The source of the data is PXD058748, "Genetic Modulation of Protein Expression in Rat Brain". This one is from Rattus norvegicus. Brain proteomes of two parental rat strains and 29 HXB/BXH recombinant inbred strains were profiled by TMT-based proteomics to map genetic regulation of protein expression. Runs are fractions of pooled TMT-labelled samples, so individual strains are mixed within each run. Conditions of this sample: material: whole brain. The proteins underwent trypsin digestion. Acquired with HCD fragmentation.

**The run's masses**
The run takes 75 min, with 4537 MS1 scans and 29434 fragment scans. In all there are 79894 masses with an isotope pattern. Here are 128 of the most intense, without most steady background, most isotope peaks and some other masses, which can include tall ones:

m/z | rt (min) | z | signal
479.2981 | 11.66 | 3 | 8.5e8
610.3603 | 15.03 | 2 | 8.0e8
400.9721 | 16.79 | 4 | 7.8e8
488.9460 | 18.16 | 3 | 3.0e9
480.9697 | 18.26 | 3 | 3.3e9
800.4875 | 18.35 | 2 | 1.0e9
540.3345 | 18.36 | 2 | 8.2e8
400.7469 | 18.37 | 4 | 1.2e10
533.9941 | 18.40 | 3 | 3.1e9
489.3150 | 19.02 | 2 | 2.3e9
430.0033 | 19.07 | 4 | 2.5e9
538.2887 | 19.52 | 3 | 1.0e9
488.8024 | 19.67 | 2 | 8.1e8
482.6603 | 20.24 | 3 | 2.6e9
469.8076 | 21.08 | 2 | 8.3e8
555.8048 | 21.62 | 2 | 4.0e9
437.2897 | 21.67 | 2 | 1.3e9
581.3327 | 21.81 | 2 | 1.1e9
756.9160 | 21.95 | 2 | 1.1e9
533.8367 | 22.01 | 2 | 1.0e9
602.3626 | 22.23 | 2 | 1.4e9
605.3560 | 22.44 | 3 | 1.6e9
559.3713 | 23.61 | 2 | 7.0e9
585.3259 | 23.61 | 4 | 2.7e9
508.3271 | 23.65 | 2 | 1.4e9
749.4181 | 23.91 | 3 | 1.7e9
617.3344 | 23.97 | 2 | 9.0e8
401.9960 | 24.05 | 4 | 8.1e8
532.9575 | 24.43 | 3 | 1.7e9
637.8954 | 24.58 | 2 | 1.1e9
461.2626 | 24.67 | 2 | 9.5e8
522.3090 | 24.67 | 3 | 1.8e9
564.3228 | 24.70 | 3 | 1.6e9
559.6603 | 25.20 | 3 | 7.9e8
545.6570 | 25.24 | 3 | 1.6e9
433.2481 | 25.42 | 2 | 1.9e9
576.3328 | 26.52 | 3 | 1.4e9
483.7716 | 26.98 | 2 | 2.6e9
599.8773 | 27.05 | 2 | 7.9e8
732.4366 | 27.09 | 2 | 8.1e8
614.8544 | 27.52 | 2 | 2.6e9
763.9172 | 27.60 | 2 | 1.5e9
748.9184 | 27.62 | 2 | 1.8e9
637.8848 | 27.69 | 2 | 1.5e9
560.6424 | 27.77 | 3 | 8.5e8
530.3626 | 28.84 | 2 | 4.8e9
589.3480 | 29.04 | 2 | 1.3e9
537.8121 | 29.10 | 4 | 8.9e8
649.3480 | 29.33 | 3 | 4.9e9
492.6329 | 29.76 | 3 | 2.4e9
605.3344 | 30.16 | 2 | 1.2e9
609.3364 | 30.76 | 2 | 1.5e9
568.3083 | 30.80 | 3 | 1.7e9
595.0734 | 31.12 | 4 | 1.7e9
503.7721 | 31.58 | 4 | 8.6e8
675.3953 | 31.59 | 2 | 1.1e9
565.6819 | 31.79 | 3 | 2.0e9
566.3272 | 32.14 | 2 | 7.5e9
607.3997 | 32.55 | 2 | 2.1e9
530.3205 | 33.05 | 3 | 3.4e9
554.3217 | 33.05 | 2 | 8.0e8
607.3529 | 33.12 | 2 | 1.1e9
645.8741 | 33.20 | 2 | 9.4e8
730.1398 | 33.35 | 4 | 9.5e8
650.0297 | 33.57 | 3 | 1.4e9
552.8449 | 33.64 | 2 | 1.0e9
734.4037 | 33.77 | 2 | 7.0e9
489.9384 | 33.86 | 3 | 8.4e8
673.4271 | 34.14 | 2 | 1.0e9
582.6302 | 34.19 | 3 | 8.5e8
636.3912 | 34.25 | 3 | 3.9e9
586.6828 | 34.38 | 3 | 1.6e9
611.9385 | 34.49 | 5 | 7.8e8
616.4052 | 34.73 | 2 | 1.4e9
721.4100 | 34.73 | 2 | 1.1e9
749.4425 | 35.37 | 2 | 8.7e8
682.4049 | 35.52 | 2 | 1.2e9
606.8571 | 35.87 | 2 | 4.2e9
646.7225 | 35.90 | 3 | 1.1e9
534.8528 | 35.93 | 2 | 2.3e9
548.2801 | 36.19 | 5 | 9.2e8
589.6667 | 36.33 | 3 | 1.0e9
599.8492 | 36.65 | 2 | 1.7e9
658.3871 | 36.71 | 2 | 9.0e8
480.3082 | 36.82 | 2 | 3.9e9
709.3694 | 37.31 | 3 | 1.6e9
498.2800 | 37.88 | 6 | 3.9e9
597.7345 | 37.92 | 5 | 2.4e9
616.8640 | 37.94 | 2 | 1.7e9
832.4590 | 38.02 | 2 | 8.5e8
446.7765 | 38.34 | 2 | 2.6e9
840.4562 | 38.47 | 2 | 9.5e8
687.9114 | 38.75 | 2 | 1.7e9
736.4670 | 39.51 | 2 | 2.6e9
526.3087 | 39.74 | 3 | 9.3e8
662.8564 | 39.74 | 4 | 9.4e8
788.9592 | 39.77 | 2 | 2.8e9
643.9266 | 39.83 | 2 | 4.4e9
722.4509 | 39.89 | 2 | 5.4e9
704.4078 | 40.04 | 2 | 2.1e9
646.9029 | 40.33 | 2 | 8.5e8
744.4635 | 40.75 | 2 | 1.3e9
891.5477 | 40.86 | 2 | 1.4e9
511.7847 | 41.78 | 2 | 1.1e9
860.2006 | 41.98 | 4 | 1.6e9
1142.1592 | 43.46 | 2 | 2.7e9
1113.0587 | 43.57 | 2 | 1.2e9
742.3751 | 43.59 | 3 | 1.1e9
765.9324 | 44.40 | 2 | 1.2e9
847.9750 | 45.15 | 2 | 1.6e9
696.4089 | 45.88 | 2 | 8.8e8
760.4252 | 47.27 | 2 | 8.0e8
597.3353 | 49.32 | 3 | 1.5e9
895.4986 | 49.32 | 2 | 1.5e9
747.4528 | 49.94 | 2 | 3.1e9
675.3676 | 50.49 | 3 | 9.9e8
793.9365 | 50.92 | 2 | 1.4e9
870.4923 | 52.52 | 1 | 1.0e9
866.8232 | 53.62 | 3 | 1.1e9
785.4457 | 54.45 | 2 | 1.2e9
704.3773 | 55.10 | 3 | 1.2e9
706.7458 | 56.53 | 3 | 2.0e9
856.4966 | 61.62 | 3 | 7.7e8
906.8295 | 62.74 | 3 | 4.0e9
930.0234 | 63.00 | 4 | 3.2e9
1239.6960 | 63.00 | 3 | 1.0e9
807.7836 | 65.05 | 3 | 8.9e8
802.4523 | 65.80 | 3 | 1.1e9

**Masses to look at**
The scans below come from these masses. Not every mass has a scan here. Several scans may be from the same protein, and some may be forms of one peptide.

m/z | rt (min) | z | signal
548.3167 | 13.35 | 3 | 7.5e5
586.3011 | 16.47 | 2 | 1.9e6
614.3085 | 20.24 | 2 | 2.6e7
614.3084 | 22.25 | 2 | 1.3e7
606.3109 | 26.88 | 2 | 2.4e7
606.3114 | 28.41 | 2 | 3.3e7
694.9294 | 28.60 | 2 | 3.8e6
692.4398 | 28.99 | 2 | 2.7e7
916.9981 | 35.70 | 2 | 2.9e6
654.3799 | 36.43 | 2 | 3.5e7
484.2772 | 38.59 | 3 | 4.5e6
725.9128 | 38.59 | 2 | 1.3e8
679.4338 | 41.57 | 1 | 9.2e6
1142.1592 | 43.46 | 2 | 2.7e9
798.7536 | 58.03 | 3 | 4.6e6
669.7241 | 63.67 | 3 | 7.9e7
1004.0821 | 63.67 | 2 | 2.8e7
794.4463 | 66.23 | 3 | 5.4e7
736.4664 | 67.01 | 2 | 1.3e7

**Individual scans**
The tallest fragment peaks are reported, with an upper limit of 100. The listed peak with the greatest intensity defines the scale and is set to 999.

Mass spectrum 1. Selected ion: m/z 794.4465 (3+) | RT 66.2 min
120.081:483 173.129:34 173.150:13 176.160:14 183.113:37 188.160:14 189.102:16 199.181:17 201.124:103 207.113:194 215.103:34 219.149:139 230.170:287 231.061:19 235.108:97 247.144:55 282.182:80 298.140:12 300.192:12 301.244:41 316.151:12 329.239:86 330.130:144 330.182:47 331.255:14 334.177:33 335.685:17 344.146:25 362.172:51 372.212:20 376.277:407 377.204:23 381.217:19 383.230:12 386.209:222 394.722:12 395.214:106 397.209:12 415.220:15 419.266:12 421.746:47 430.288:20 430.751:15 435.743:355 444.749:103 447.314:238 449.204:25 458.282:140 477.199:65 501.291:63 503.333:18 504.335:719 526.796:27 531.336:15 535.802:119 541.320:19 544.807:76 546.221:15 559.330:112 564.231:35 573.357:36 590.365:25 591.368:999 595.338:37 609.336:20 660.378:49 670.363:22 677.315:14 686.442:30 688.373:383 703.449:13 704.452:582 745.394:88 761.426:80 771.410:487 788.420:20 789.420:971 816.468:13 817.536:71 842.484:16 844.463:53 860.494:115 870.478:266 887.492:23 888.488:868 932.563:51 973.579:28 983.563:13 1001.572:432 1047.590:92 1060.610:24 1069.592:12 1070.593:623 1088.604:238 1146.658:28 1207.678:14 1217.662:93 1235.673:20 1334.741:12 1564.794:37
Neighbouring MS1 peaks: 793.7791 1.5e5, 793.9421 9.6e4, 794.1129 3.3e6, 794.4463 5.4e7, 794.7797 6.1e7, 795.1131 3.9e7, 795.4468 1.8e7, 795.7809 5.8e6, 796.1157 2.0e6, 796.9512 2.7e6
Matched peaks:
376.277 y1
447.314 y2
504.335 y3
591.368 y4
704.452 y5
817.536 y6
932.563 y7
1047.590 y8
1146.658 y9
329.239 b1
458.282 b2
559.330 b3
688.373 b4
789.420 b5
888.488 b6
1001.572 b7
1088.604 b8
1235.673 b9
1334.741 b10
1564.794 b12
573.357 y4-H2O
686.442 y5-H2O
541.320 b3-H2O
670.363 b4-H2O
771.410 b5-H2O
870.478 b6-H2O
983.563 b7-H2O
1070.593 b8-H2O
1217.662 b9-H2O
301.244 a1
430.288 a2
531.336 a3
660.378 a4
761.426 a5
860.494 a6
973.579 a7
1060.610 a8
1207.678 a9
173.129 int TV-CO
183.113 int TV-H2O
201.124 int TV
207.113 int SF-CO
215.103 int VD
219.149 int FV-CO
231.061 int DD
235.108 int SF
247.144 int FV
282.182 int VLS-H2O
300.192 int VLS
330.130 int VDD
334.177 int SFV
344.146 int DDI
362.172 int FVD
449.204 int SFVD
477.199 int FVDD
120.081 imm(F)
230.170 tag ion
Proposed peptide: (tmt)-VETETVLSFVDDIISGAK(tmt)
Confidence: 0.99

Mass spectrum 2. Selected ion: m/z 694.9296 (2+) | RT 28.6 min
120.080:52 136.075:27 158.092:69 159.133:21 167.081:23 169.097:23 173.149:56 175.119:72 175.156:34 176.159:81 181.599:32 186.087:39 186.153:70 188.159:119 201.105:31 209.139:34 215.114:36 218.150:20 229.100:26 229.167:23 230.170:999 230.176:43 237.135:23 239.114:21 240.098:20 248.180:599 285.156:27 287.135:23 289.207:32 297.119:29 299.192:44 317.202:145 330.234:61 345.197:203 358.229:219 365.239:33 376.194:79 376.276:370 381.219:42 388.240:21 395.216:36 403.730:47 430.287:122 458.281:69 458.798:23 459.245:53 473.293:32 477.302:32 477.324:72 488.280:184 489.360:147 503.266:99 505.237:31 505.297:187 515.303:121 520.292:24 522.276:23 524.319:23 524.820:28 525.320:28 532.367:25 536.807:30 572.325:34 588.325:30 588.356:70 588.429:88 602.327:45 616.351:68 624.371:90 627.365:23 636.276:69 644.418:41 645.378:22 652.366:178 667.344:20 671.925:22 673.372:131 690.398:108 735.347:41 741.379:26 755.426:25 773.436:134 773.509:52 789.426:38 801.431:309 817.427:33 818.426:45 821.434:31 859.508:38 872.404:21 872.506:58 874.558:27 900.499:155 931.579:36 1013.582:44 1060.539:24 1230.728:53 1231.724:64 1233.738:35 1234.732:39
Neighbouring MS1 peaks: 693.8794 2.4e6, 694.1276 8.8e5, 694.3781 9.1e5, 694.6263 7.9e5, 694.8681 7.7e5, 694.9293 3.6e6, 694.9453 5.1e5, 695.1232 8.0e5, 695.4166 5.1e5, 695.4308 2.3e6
Matched peaks:
376.276 y1
489.360 y2
588.429 y3
773.509 y5
931.579 y7
458.281 b2
616.351 b4
673.372 b5
801.431 b6
900.499 b7
1013.582 b8
430.287 a2
588.356 a4
645.378 a5
773.436 a6
872.506 a7
285.156 int GQV
230.170 tag ion
Proposed peptide: (tmt)-EVASGQVLK(tmt)
Confidence: 0.98

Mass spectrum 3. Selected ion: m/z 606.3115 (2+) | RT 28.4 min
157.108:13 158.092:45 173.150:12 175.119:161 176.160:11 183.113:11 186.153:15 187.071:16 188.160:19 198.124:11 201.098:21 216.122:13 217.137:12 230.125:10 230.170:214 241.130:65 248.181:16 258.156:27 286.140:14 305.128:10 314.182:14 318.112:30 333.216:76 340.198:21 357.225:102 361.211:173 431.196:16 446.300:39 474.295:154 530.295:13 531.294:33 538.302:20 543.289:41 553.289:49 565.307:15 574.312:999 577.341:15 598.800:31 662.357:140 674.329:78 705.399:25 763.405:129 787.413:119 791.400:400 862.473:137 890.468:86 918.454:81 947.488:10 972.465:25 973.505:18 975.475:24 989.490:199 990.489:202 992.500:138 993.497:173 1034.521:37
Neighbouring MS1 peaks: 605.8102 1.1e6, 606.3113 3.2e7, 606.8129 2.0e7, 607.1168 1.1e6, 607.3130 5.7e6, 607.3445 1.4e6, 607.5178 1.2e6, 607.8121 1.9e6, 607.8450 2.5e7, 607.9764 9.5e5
Matched peaks:
175.119 y1
361.211 b1
474.295 b2
662.357 b4
791.400 b5
890.468 b6
157.108 y1-H2O
158.092 y1-NH3
258.156 y2-CH4SO
305.128 y2-NH3
357.225 y3-CH4SO
543.289 y5-CH4SO
674.329 y6-CH4SO
787.413 y7-CH4SO
973.505 b7-CH4SO
333.216 a1
446.300 a2
577.341 a3
763.405 a5
862.473 a6
574.312 p-CH4SO++
286.140 int GEV
318.112 int MGE
431.196 int LMGE
230.170 tag ion
Proposed peptide: (tmt)-MLMGEVM(ox)R
Confidence: 0.99

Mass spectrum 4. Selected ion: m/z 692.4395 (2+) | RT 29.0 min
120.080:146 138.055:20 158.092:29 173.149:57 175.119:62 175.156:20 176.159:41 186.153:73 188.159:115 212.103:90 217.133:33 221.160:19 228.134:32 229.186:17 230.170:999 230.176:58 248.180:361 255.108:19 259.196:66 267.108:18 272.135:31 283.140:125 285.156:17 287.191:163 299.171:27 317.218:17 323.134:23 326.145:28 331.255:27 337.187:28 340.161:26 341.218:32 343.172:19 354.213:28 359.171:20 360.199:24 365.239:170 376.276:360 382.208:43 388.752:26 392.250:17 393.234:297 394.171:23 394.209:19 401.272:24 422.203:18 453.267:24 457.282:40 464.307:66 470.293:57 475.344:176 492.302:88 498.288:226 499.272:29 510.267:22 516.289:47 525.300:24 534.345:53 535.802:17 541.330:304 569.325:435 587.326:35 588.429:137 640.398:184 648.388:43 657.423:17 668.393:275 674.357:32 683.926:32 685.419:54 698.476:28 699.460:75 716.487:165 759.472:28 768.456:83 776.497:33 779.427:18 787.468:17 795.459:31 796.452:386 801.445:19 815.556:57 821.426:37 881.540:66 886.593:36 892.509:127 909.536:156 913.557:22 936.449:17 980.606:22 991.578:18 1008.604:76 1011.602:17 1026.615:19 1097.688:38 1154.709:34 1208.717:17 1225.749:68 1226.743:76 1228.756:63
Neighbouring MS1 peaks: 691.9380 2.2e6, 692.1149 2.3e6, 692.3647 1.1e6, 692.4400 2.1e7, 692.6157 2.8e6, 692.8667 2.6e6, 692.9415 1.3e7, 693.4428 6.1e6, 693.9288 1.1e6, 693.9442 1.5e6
Matched peaks:
376.276 y1
475.344 y2
588.429 y3
716.487 y4
815.556 y5
886.593 y6
1097.688 y8
287.191 b1
498.288 b3
569.325 b4
668.393 b5
796.452 b6
909.536 b7
1008.604 b8
698.476 y4-H2O
699.460 y4-NH3
779.427 b6-NH3
892.509 b7-NH3
991.578 b8-NH3
259.196 a1
470.293 a3
541.330 a4
640.398 a5
768.456 a6
881.540 a7
980.606 a8
683.926 p-NH3++
283.140 int PNA
285.156 int NAV
299.171 int AVQ
341.218 int VQL
382.208 int PNAV
510.267 int PNAVQ
230.170 tag ion
Proposed peptide: (tmt)-GPNAVQLVK(tmt)
Confidence: 0.99

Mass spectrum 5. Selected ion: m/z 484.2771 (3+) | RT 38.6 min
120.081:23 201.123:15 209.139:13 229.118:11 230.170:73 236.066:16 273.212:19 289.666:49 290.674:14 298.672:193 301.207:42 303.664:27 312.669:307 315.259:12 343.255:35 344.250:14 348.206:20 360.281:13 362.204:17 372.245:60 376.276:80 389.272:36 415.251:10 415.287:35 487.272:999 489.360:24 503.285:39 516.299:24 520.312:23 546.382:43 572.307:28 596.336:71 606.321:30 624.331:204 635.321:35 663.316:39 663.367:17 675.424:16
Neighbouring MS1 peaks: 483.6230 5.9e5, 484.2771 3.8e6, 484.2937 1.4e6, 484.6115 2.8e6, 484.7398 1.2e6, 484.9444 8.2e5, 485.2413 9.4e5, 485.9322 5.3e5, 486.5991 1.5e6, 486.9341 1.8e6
Matched peaks:
376.276 y1
489.360 y2
546.382 y3
675.424 y4
343.255 b1
503.285 b2
663.316 b3
315.259 a1
635.321 a3
230.170 tag ion
Proposed peptide: (tmt)-IC(cam)C(cam)LEGLK(tmt)
Confidence: 0.90

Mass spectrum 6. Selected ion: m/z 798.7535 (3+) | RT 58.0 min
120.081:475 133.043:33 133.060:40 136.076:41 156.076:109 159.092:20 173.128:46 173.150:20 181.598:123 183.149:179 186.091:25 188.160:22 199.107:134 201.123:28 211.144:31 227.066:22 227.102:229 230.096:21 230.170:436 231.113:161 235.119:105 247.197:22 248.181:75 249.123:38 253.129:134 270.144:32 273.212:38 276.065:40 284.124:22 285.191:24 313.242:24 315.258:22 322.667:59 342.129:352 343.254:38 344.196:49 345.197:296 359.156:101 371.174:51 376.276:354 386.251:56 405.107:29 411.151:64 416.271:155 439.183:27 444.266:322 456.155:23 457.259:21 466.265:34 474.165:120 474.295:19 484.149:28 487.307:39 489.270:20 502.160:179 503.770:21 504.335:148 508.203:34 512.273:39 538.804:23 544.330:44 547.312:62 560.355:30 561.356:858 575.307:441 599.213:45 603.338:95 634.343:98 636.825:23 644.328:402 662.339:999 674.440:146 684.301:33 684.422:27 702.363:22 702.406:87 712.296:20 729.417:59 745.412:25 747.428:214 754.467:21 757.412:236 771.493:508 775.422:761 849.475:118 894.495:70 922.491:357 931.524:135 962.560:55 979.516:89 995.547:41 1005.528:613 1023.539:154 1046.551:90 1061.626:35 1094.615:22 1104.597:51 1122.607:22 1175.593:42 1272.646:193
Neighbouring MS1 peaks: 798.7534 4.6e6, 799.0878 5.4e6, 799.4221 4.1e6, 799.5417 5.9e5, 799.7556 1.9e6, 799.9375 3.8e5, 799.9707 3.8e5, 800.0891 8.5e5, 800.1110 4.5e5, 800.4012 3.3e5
Matched peaks:
376.276 y1
504.335 y2
561.356 y3
674.440 y4
771.493 y5
386.251 y5++
931.524 y6
466.265 y6++
1046.551 y7
1175.593 y8
1272.646 y9
636.825 y9++
345.197 b1
444.266 b2
575.307 b3
662.339 b4
775.422 b5
922.491 b6
1023.539 b7
1122.607 b8
487.307 y2-NH3
544.330 y3-NH3
754.467 y5-NH3
644.328 b4-H2O
757.412 b5-H2O
1005.528 b7-H2O
1104.597 b8-H2O
416.271 a2
547.312 a3
634.343 a4
747.428 a5
894.495 a6
995.547 a7
1094.615 a8
173.128 int SL-CO
183.149 int PI-CO
199.107 int PE-CO
201.123 int SL
211.144 int PI
227.102 int PE
231.113 int FT-H2O
249.123 int FT
276.065 int DC(cam)
342.129 int PED
371.174 int C(cam)PI
405.107 int EDC(cam)
502.160 int PEDC(cam)
599.213 int PEDC(cam)P
712.296 int PEDC(cam)PI
120.081 imm(F)
133.043 imm(C(cam))
230.170 tag ion
Proposed peptide: (tmt)-DVMSLFTVPEDC(cam)PIGQK(tmt)
Confidence: 0.99

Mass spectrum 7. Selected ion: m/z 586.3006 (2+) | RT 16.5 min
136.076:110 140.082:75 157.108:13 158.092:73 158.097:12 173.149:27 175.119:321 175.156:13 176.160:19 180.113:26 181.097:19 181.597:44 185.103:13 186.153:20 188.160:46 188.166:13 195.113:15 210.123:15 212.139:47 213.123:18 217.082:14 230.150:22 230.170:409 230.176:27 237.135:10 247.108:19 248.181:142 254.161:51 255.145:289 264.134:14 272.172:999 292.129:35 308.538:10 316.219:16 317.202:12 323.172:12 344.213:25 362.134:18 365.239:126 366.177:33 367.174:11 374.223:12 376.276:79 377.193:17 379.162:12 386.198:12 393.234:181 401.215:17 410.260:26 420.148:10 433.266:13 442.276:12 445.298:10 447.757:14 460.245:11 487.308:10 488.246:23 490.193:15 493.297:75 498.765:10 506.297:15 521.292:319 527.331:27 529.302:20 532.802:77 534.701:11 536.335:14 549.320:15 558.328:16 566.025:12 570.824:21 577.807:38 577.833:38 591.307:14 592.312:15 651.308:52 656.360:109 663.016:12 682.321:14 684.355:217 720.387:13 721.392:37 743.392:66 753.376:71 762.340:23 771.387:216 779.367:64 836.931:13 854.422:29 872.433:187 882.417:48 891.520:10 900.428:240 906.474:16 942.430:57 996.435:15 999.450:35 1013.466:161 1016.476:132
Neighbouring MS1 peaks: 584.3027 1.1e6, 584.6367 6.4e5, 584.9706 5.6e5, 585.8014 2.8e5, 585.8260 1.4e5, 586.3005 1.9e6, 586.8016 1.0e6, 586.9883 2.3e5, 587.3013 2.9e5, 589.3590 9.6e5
Matched peaks:
175.119 y1
272.172 y2
401.215 y3
488.246 y4
651.308 y5
779.367 y6
393.234 b1
521.292 b2
684.355 b3
771.387 b4
900.428 b5
157.108 y1-H2O
158.092 y1-NH3
254.161 y2-H2O
255.145 y2-NH3
762.340 y6-NH3
753.376 b4-H2O
882.417 b5-H2O
365.239 a1
493.297 a2
656.360 a3
743.392 a4
872.433 a5
217.082 int SE
264.134 int QY-CO
292.129 int QY
379.162 int QYS
136.076 imm(Y)
230.170 tag ion
Proposed peptide: (tmt)-YQYSEPR
Confidence: 0.99

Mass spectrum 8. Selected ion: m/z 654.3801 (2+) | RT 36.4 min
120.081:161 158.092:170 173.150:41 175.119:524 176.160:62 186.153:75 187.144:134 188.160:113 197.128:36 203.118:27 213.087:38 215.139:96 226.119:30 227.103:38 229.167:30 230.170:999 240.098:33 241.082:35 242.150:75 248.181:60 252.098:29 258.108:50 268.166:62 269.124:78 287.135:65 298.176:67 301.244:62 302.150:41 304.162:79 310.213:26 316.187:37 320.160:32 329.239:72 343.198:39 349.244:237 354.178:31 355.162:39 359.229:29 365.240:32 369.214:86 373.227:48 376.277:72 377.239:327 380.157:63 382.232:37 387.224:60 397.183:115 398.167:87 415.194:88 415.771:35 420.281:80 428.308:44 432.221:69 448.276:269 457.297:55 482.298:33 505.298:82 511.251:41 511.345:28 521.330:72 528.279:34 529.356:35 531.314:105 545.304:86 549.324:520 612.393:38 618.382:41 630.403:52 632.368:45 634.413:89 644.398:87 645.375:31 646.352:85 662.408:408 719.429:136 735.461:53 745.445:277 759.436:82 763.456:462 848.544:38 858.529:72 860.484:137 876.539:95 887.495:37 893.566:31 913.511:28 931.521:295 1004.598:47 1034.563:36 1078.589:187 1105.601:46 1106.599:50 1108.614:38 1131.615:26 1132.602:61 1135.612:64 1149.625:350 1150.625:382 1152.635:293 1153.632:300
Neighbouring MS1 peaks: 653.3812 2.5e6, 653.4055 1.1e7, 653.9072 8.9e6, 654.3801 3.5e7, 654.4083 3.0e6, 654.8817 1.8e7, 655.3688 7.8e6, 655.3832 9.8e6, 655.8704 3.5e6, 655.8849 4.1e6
Matched peaks:
175.119 y1
304.162 y2
432.221 y3
545.304 y4
646.352 y5
759.436 y6
860.484 y7
931.521 y8
377.239 b1
448.276 b2
549.324 b3
662.408 b4
763.456 b5
876.539 b6
1004.598 b7
158.092 y1-NH3
287.135 y2-NH3
415.194 y3-NH3
528.279 y4-NH3
913.511 y8-H2O
531.314 b3-H2O
644.398 b4-H2O
745.445 b5-H2O
858.529 b6-H2O
349.244 a1
420.281 a2
521.330 a3
634.413 a4
735.461 a5
848.544 a6
645.375 p-H2O++
187.144 int TL-CO
197.128 int TL-H2O
215.139 int TL
240.098 int QE-H2O
242.150 int LQ
258.108 int QE
298.176 int TLT-H2O
316.187 int TLT
343.198 int TLQ
387.224 int ATLT
120.081 imm(F)
230.170 tag ion
Proposed peptide: (tmt)-FATLTLQER
Confidence: 0.99

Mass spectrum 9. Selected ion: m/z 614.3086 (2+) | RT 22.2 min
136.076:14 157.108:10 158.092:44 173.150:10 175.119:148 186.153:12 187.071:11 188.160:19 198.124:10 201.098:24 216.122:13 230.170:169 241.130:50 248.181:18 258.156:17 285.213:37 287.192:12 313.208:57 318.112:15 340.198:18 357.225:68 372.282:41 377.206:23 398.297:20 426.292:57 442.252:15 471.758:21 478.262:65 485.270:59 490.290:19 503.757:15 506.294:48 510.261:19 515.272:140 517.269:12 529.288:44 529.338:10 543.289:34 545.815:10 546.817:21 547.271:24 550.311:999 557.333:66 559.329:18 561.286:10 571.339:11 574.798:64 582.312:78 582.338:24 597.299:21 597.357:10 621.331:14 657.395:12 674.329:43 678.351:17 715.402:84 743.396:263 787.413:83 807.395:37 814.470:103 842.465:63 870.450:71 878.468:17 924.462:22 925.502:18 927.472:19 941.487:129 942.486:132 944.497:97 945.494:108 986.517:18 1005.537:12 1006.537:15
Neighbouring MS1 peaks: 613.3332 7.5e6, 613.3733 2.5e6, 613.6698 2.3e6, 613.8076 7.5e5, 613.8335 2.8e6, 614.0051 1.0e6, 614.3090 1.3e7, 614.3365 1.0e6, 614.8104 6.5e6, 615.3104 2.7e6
Against scan 3, this peptide measures about 15.99 Da heavier. Recurring here: that scan's y1. Shifted by that mass: that scan's b1 to 377.206, b2 to 490.290, b4 to 678.351, b5 to 807.395.
Matched peaks:
175.119 y1
377.206 b1
490.290 b2
621.331 b3
678.351 b4
807.395 b5
157.108 y1-H2O
158.092 y1-NH3
258.156 y2-CH4SO
357.225 y3-CH4SO
543.289 y5-CH4SO
674.329 y6-CH4SO
787.413 y7-CH4SO
426.292 b2-CH4SO
557.333 b3-CH4SO
743.396 b5-CH4SO
842.465 b6-CH4SO
582.312 p-CH4SO++
230.170 tag ion
Proposed peptide: (tmt)-M(ox)LMGEVM(ox)R
Confidence: 0.90

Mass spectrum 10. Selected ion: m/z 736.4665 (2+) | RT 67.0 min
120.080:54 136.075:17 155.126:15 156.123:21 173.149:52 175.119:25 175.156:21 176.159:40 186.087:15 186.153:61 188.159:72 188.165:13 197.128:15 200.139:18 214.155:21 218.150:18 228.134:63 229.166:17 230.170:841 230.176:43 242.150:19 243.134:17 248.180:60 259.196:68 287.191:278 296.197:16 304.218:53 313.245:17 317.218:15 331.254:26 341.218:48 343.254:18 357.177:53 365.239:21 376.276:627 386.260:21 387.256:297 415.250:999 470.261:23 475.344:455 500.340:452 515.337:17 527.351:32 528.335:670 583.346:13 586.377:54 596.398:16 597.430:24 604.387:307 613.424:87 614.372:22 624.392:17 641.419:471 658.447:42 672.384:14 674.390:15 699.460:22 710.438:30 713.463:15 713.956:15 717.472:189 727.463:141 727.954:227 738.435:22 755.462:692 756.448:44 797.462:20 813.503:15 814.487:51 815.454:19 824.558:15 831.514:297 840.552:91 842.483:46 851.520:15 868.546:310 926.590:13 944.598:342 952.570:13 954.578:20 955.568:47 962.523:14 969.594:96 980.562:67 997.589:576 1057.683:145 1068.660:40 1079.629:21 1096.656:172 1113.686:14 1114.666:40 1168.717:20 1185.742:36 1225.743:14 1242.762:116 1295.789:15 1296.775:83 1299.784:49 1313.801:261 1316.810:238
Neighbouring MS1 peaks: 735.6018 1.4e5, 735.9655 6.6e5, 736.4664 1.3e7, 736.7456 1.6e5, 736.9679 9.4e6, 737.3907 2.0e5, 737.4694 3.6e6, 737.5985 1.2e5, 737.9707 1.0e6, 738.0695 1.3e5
Matched peaks:
376.276 y1
475.344 y2
604.387 y3
717.472 y4
831.514 y5
944.598 y6
1057.683 y7
1185.742 y8
287.191 b1
415.250 b2
528.335 b3
641.419 b4
755.462 b5
868.546 b6
997.589 b7
1096.656 b8
586.377 y3-H2O
699.460 y4-H2O
813.503 y5-H2O
814.487 y5-NH3
926.590 y6-H2O
1168.717 y8-NH3
624.392 b4-NH3
738.435 b5-NH3
851.520 b6-NH3
980.562 b7-NH3
1079.629 b8-NH3
259.196 a1
387.256 a2
500.340 a3
613.424 a4
840.552 a6
969.594 a7
1068.660 a8
727.463 p-H2O++
727.954 p-NH3++
200.139 int LN-CO
214.155 int QI-CO
228.134 int LN
242.150 int QI
243.134 int LE
341.218 int ILN
357.177 int NLE
470.261 int LNLE
230.170 tag ion
Proposed peptide: (tmt)-GQILNLEVK(tmt)
Confidence: 0.99

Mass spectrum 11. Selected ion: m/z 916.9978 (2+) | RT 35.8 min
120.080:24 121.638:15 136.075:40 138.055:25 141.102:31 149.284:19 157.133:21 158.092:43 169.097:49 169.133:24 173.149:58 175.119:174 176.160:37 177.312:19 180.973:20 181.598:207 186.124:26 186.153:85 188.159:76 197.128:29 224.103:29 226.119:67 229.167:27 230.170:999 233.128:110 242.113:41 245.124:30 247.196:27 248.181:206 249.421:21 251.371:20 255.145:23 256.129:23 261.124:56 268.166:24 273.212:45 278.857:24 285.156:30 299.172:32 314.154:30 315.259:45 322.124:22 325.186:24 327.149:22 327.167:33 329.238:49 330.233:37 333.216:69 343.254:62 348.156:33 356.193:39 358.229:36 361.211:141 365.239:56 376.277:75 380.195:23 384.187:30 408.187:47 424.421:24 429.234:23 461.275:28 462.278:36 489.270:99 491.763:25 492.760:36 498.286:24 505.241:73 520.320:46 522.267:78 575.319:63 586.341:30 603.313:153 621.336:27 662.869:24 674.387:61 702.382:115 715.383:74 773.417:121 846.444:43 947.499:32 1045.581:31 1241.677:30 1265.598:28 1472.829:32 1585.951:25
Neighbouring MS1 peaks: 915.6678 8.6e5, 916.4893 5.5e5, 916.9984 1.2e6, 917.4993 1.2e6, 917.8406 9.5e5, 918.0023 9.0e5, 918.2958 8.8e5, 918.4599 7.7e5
Matched peaks:
175.119 y1
522.267 y4
621.336 y5
846.444 y8
947.499 y9
361.211 b1
489.270 b2
603.313 b3
702.382 b4
773.417 b5
158.092 y1-NH3
245.124 y2-NH3
408.187 y3-NH3
505.241 y4-NH3
333.216 a1
461.275 a2
575.319 a3
674.387 a4
226.119 int GPA
256.129 int TGP
268.166 int PAV
285.156 int NVA
325.186 int GPAV
327.167 int TGPA
348.156 int PYS
136.075 imm(Y)
230.170 tag ion
Proposed peptide: (tmt)-MQNVAITGPAVPYSR
Confidence: 0.99

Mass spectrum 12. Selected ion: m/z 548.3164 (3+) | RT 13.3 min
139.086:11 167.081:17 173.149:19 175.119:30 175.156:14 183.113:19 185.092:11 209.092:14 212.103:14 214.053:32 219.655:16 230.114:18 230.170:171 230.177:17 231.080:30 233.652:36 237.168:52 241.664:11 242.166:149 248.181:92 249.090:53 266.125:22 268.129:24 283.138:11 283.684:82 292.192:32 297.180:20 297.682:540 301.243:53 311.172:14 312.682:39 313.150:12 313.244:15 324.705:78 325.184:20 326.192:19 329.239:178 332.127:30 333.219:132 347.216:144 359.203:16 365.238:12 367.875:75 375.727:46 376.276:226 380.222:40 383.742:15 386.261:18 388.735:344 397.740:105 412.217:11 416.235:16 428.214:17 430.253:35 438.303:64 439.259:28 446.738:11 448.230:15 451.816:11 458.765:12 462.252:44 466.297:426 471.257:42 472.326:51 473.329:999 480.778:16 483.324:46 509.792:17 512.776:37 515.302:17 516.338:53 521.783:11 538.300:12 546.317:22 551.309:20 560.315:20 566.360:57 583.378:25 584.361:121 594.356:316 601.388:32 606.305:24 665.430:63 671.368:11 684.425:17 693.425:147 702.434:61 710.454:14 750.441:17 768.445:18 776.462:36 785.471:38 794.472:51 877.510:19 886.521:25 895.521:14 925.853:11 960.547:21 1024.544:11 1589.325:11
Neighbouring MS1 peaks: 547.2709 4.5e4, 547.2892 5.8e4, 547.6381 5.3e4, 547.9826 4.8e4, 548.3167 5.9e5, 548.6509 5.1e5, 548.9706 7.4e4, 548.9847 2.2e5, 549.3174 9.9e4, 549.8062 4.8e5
Matched peaks:
376.276 y1
473.329 y2
237.168 y2++
601.388 y3
702.434 y4
329.239 b1
466.297 b2
233.652 b2++
594.356 b3
297.682 b3++
693.425 b4
347.216 b4++
794.472 b5
397.740 b5++
471.257 b6++
521.783 b7++
583.378 y3-H2O
584.361 y3-NH3
684.425 y4-H2O
785.471 y5-CH4SO
416.235 y5-H2O++
886.521 y6-CH4SO
776.462 b5-H2O
388.735 b5-H2O++
877.510 b6-CH4SO
462.252 b6-H2O++
1024.544 b7-H2O
512.776 b7-H2O++
301.243 a1
438.303 a2
566.360 a3
665.430 a4
212.103 int TQ-H2O
230.114 int TQ
231.080 int TM(ox)-H2O
249.090 int TM(ox)
266.125 int HQ
230.170 tag ion
Proposed peptide: (tmt)-VHQVTM(ox)TQPK(tmt)
Confidence: 0.99

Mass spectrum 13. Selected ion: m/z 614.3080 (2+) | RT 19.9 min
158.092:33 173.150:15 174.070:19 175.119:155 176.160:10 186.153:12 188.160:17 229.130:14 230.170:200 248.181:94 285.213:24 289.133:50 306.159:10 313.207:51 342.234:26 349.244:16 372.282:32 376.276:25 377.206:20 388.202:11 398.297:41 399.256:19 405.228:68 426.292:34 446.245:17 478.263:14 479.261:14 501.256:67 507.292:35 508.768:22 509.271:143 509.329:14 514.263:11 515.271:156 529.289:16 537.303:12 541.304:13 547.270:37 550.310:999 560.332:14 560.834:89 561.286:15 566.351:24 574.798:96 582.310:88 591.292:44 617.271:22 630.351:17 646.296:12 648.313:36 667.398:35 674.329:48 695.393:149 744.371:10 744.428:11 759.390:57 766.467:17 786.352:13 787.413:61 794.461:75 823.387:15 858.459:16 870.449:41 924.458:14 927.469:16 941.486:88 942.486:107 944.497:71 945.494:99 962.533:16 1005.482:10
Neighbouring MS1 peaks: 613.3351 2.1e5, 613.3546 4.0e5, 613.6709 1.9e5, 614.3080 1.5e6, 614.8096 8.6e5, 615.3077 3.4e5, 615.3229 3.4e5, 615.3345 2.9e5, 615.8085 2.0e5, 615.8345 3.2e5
Matched peaks:
175.119 y1
306.159 y2
405.228 y3
591.292 y5
377.206 b1
823.387 b5
158.092 y1-NH3
289.133 y2-NH3
388.202 y3-NH3
674.329 y6-CH4SO
787.413 y7-CH4SO
426.292 b2-CH4SO
630.351 b4-CH4SO
759.390 b5-CH4SO
858.459 b6-CH4SO
582.310 p-CH4SO++
230.170 tag ion
Proposed peptide: (tmt)-M(ox)LM(ox)GEVMR
Confidence: 0.90

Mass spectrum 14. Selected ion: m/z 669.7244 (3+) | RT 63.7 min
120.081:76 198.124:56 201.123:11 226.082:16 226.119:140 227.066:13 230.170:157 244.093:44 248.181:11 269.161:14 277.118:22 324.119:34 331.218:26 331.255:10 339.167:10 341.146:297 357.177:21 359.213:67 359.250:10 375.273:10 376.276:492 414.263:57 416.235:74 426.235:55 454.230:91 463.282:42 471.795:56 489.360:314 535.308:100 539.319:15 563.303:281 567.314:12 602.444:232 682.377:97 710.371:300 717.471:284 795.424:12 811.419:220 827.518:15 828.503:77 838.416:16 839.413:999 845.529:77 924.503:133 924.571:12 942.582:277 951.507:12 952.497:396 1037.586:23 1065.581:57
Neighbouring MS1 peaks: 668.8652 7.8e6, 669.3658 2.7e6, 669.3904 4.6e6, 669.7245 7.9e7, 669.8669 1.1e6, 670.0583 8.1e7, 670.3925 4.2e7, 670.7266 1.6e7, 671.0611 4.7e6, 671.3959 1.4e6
Matched peaks:
376.276 y1
489.360 y2
602.444 y3
717.471 y4
845.529 y5
942.582 y6
471.795 y6++
359.213 b1
416.235 b2
563.303 b3
710.371 b4
839.413 b5
952.497 b6
1065.581 b7
359.250 y1-NH3
827.518 y5-H2O
828.503 y5-NH3
414.263 y5-H2O++
924.571 y6-H2O
463.282 y6-NH3++
331.218 a1
535.308 a3
682.377 a4
811.419 a5
924.503 a6
1037.586 a7
198.124 int PQ-CO
226.119 int PQ
244.093 int QD
277.118 int FE
341.146 int PQD
357.177 int QDL
454.230 int IPQD
567.314 int PQDLI
120.081 imm(F)
230.170 tag ion
Proposed peptide: (tmt)-EGFFELIPQDLIK(tmt)
Confidence: 0.99

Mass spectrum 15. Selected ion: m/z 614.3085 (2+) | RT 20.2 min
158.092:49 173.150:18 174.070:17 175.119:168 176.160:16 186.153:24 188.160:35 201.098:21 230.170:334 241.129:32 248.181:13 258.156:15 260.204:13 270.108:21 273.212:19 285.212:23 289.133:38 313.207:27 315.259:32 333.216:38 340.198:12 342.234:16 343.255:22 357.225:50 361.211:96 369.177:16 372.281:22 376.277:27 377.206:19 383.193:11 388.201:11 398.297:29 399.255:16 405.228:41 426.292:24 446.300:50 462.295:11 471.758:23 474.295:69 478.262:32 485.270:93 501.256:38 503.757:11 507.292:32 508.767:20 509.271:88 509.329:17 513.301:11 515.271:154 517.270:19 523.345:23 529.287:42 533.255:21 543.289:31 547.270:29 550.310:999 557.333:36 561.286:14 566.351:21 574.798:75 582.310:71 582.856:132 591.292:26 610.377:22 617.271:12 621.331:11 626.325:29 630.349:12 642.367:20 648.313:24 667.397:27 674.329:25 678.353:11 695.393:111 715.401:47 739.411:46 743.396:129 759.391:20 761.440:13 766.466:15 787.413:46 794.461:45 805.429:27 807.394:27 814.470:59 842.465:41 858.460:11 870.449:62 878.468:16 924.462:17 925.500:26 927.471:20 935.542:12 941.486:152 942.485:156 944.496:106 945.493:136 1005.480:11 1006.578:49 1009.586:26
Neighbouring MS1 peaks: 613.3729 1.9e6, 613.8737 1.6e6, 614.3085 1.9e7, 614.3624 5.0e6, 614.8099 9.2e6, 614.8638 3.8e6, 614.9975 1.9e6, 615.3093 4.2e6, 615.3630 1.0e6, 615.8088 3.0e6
The same precursor as scan 9, but 2 min earlier. A modification may sit on another residue here, which would move the fragments between the two sites. Shared peaks include scan 9's b3, b4, b5 and y1.
Matched peaks:
175.119 y1
361.211 b1
474.295 b2
621.331 b3
678.353 b4
807.394 b5
158.092 y1-NH3
258.156 y2-CH4SO
357.225 y3-CH4SO
543.289 y5-CH4SO
557.333 b3-CH4SO
743.396 b5-CH4SO
842.465 b6-CH4SO
333.216 a1
446.300 a2
582.310 p-CH4SO++
230.170 tag ion
Proposed peptide: (tmt)-MLM(ox)GEVM(ox)R
Confidence: 0.70
Lower-ranked matches: (tmt)-M(ox)LM(ox)GEVMR - 0.20
The doubt is over which residue is modified.

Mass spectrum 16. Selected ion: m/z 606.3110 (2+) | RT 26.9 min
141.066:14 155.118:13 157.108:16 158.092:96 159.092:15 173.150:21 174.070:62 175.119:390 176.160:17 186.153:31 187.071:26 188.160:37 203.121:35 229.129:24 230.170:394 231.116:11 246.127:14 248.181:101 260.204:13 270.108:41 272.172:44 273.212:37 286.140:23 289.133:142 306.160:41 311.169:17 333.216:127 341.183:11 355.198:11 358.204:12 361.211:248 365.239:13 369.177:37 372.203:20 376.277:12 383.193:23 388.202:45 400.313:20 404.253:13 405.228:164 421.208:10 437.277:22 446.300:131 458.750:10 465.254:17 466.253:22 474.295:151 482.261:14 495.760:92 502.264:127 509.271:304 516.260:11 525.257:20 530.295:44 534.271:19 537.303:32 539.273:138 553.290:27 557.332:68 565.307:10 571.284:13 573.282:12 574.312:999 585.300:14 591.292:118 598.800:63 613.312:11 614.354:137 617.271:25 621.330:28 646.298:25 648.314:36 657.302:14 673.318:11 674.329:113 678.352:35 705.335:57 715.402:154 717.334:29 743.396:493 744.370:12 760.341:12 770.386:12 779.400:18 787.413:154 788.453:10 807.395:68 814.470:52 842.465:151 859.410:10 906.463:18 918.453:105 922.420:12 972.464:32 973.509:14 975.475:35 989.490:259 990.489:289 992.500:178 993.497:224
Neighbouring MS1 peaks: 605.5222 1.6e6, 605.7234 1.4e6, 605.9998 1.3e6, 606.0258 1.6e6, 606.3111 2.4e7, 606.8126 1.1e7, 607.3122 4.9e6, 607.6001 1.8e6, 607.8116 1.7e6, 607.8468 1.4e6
The same precursor as scan 3, but 2 min earlier. A modification may sit on another residue here, which would move the fragments between the two sites. Shared peaks include scan 3's b1, b2 and y1.
Matched peaks:
175.119 y1
306.160 y2
405.228 y3
534.271 y4
591.292 y5
361.211 b1
474.295 b2
621.330 b3
678.352 b4
807.395 b5
906.463 b6
157.108 y1-H2O
158.092 y1-NH3
289.133 y2-NH3
388.202 y3-NH3
516.260 y4-H2O
573.282 y5-H2O
674.329 y6-CH4SO
787.413 y7-CH4SO
557.332 b3-CH4SO
614.354 b4-CH4SO
743.396 b5-CH4SO
842.465 b6-CH4SO
973.509 b7-CH4SO
333.216 a1
446.300 a2
779.400 a5
574.312 p-CH4SO++
286.140 int GEV
230.170 tag ion
Proposed peptide: (tmt)-MLM(ox)GEVMR
Confidence: 0.99

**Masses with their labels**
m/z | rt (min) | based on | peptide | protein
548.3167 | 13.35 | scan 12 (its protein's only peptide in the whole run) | (tmt)-VHQVTM(ox)TQPK(tmt) | Clip3 (rests on one peptide)
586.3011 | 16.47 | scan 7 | (tmt)-YQYSEPR | Ampd3
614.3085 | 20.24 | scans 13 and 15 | (tmt)-M(ox)LM(ox)GEVMR | Atp6v1d
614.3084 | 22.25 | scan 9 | (tmt)-M(ox)LMGEVM(ox)R | Atp6v1d
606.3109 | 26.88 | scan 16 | (tmt)-MLM(ox)GEVMR | Atp6v1d
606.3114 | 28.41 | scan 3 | (tmt)-MLMGEVM(ox)R | Atp6v1d
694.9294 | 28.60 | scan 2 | (tmt)-EVASGQVLK(tmt) | Astn1
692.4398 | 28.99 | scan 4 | (tmt)-GPNAVQLVK(tmt) | Huwe1
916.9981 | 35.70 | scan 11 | (tmt)-MQNVAITGPAVPYSR | Nedd4a
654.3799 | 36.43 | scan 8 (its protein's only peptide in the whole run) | (tmt)-FATLTLQER | Dmwd (rests on one peptide)
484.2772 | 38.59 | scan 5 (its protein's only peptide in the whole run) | (tmt)-IC(cam)C(cam)LEGLK(tmt) | Cacng8 (rests on one peptide)
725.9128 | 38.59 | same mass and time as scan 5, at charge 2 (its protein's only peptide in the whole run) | (tmt)-IC(cam)C(cam)LEGLK(tmt) | Cacng8 (rests on one peptide)
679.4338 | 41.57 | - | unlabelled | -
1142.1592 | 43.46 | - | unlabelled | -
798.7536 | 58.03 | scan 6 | (tmt)-DVMSLFTVPEDC(cam)PIGQK(tmt) | Ampd3
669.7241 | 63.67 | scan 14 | (tmt)-EGFFELIPQDLIK(tmt) | Nedd4a
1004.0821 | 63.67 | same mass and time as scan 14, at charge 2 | (tmt)-EGFFELIPQDLIK(tmt) | Nedd4a
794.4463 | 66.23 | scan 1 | (tmt)-VETETVLSFVDDIISGAK(tmt) | Astn1
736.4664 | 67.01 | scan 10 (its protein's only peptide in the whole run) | (tmt)-GQILNLEVK(tmt) | Atp5po (rests on one peptide)

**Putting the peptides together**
- Scans 1 and 2: 2 peptides of RCG46046 (Astn1, A6ID38). These scans cover residues 746-754 and 1081-1098 of its 1302 residues.
- Scans 6 and 7: 2 peptides of AMP deaminase (Ampd3, A6I819). These scans cover residues 72-88 and 467-473 of its 801 residues.
- Scans 11 and 14: 2 peptides of E3 ubiquitin-protein ligase (Nedd4a, A6KEM8). These scans cover residues 385-399 and 633-645 of its 779 residues.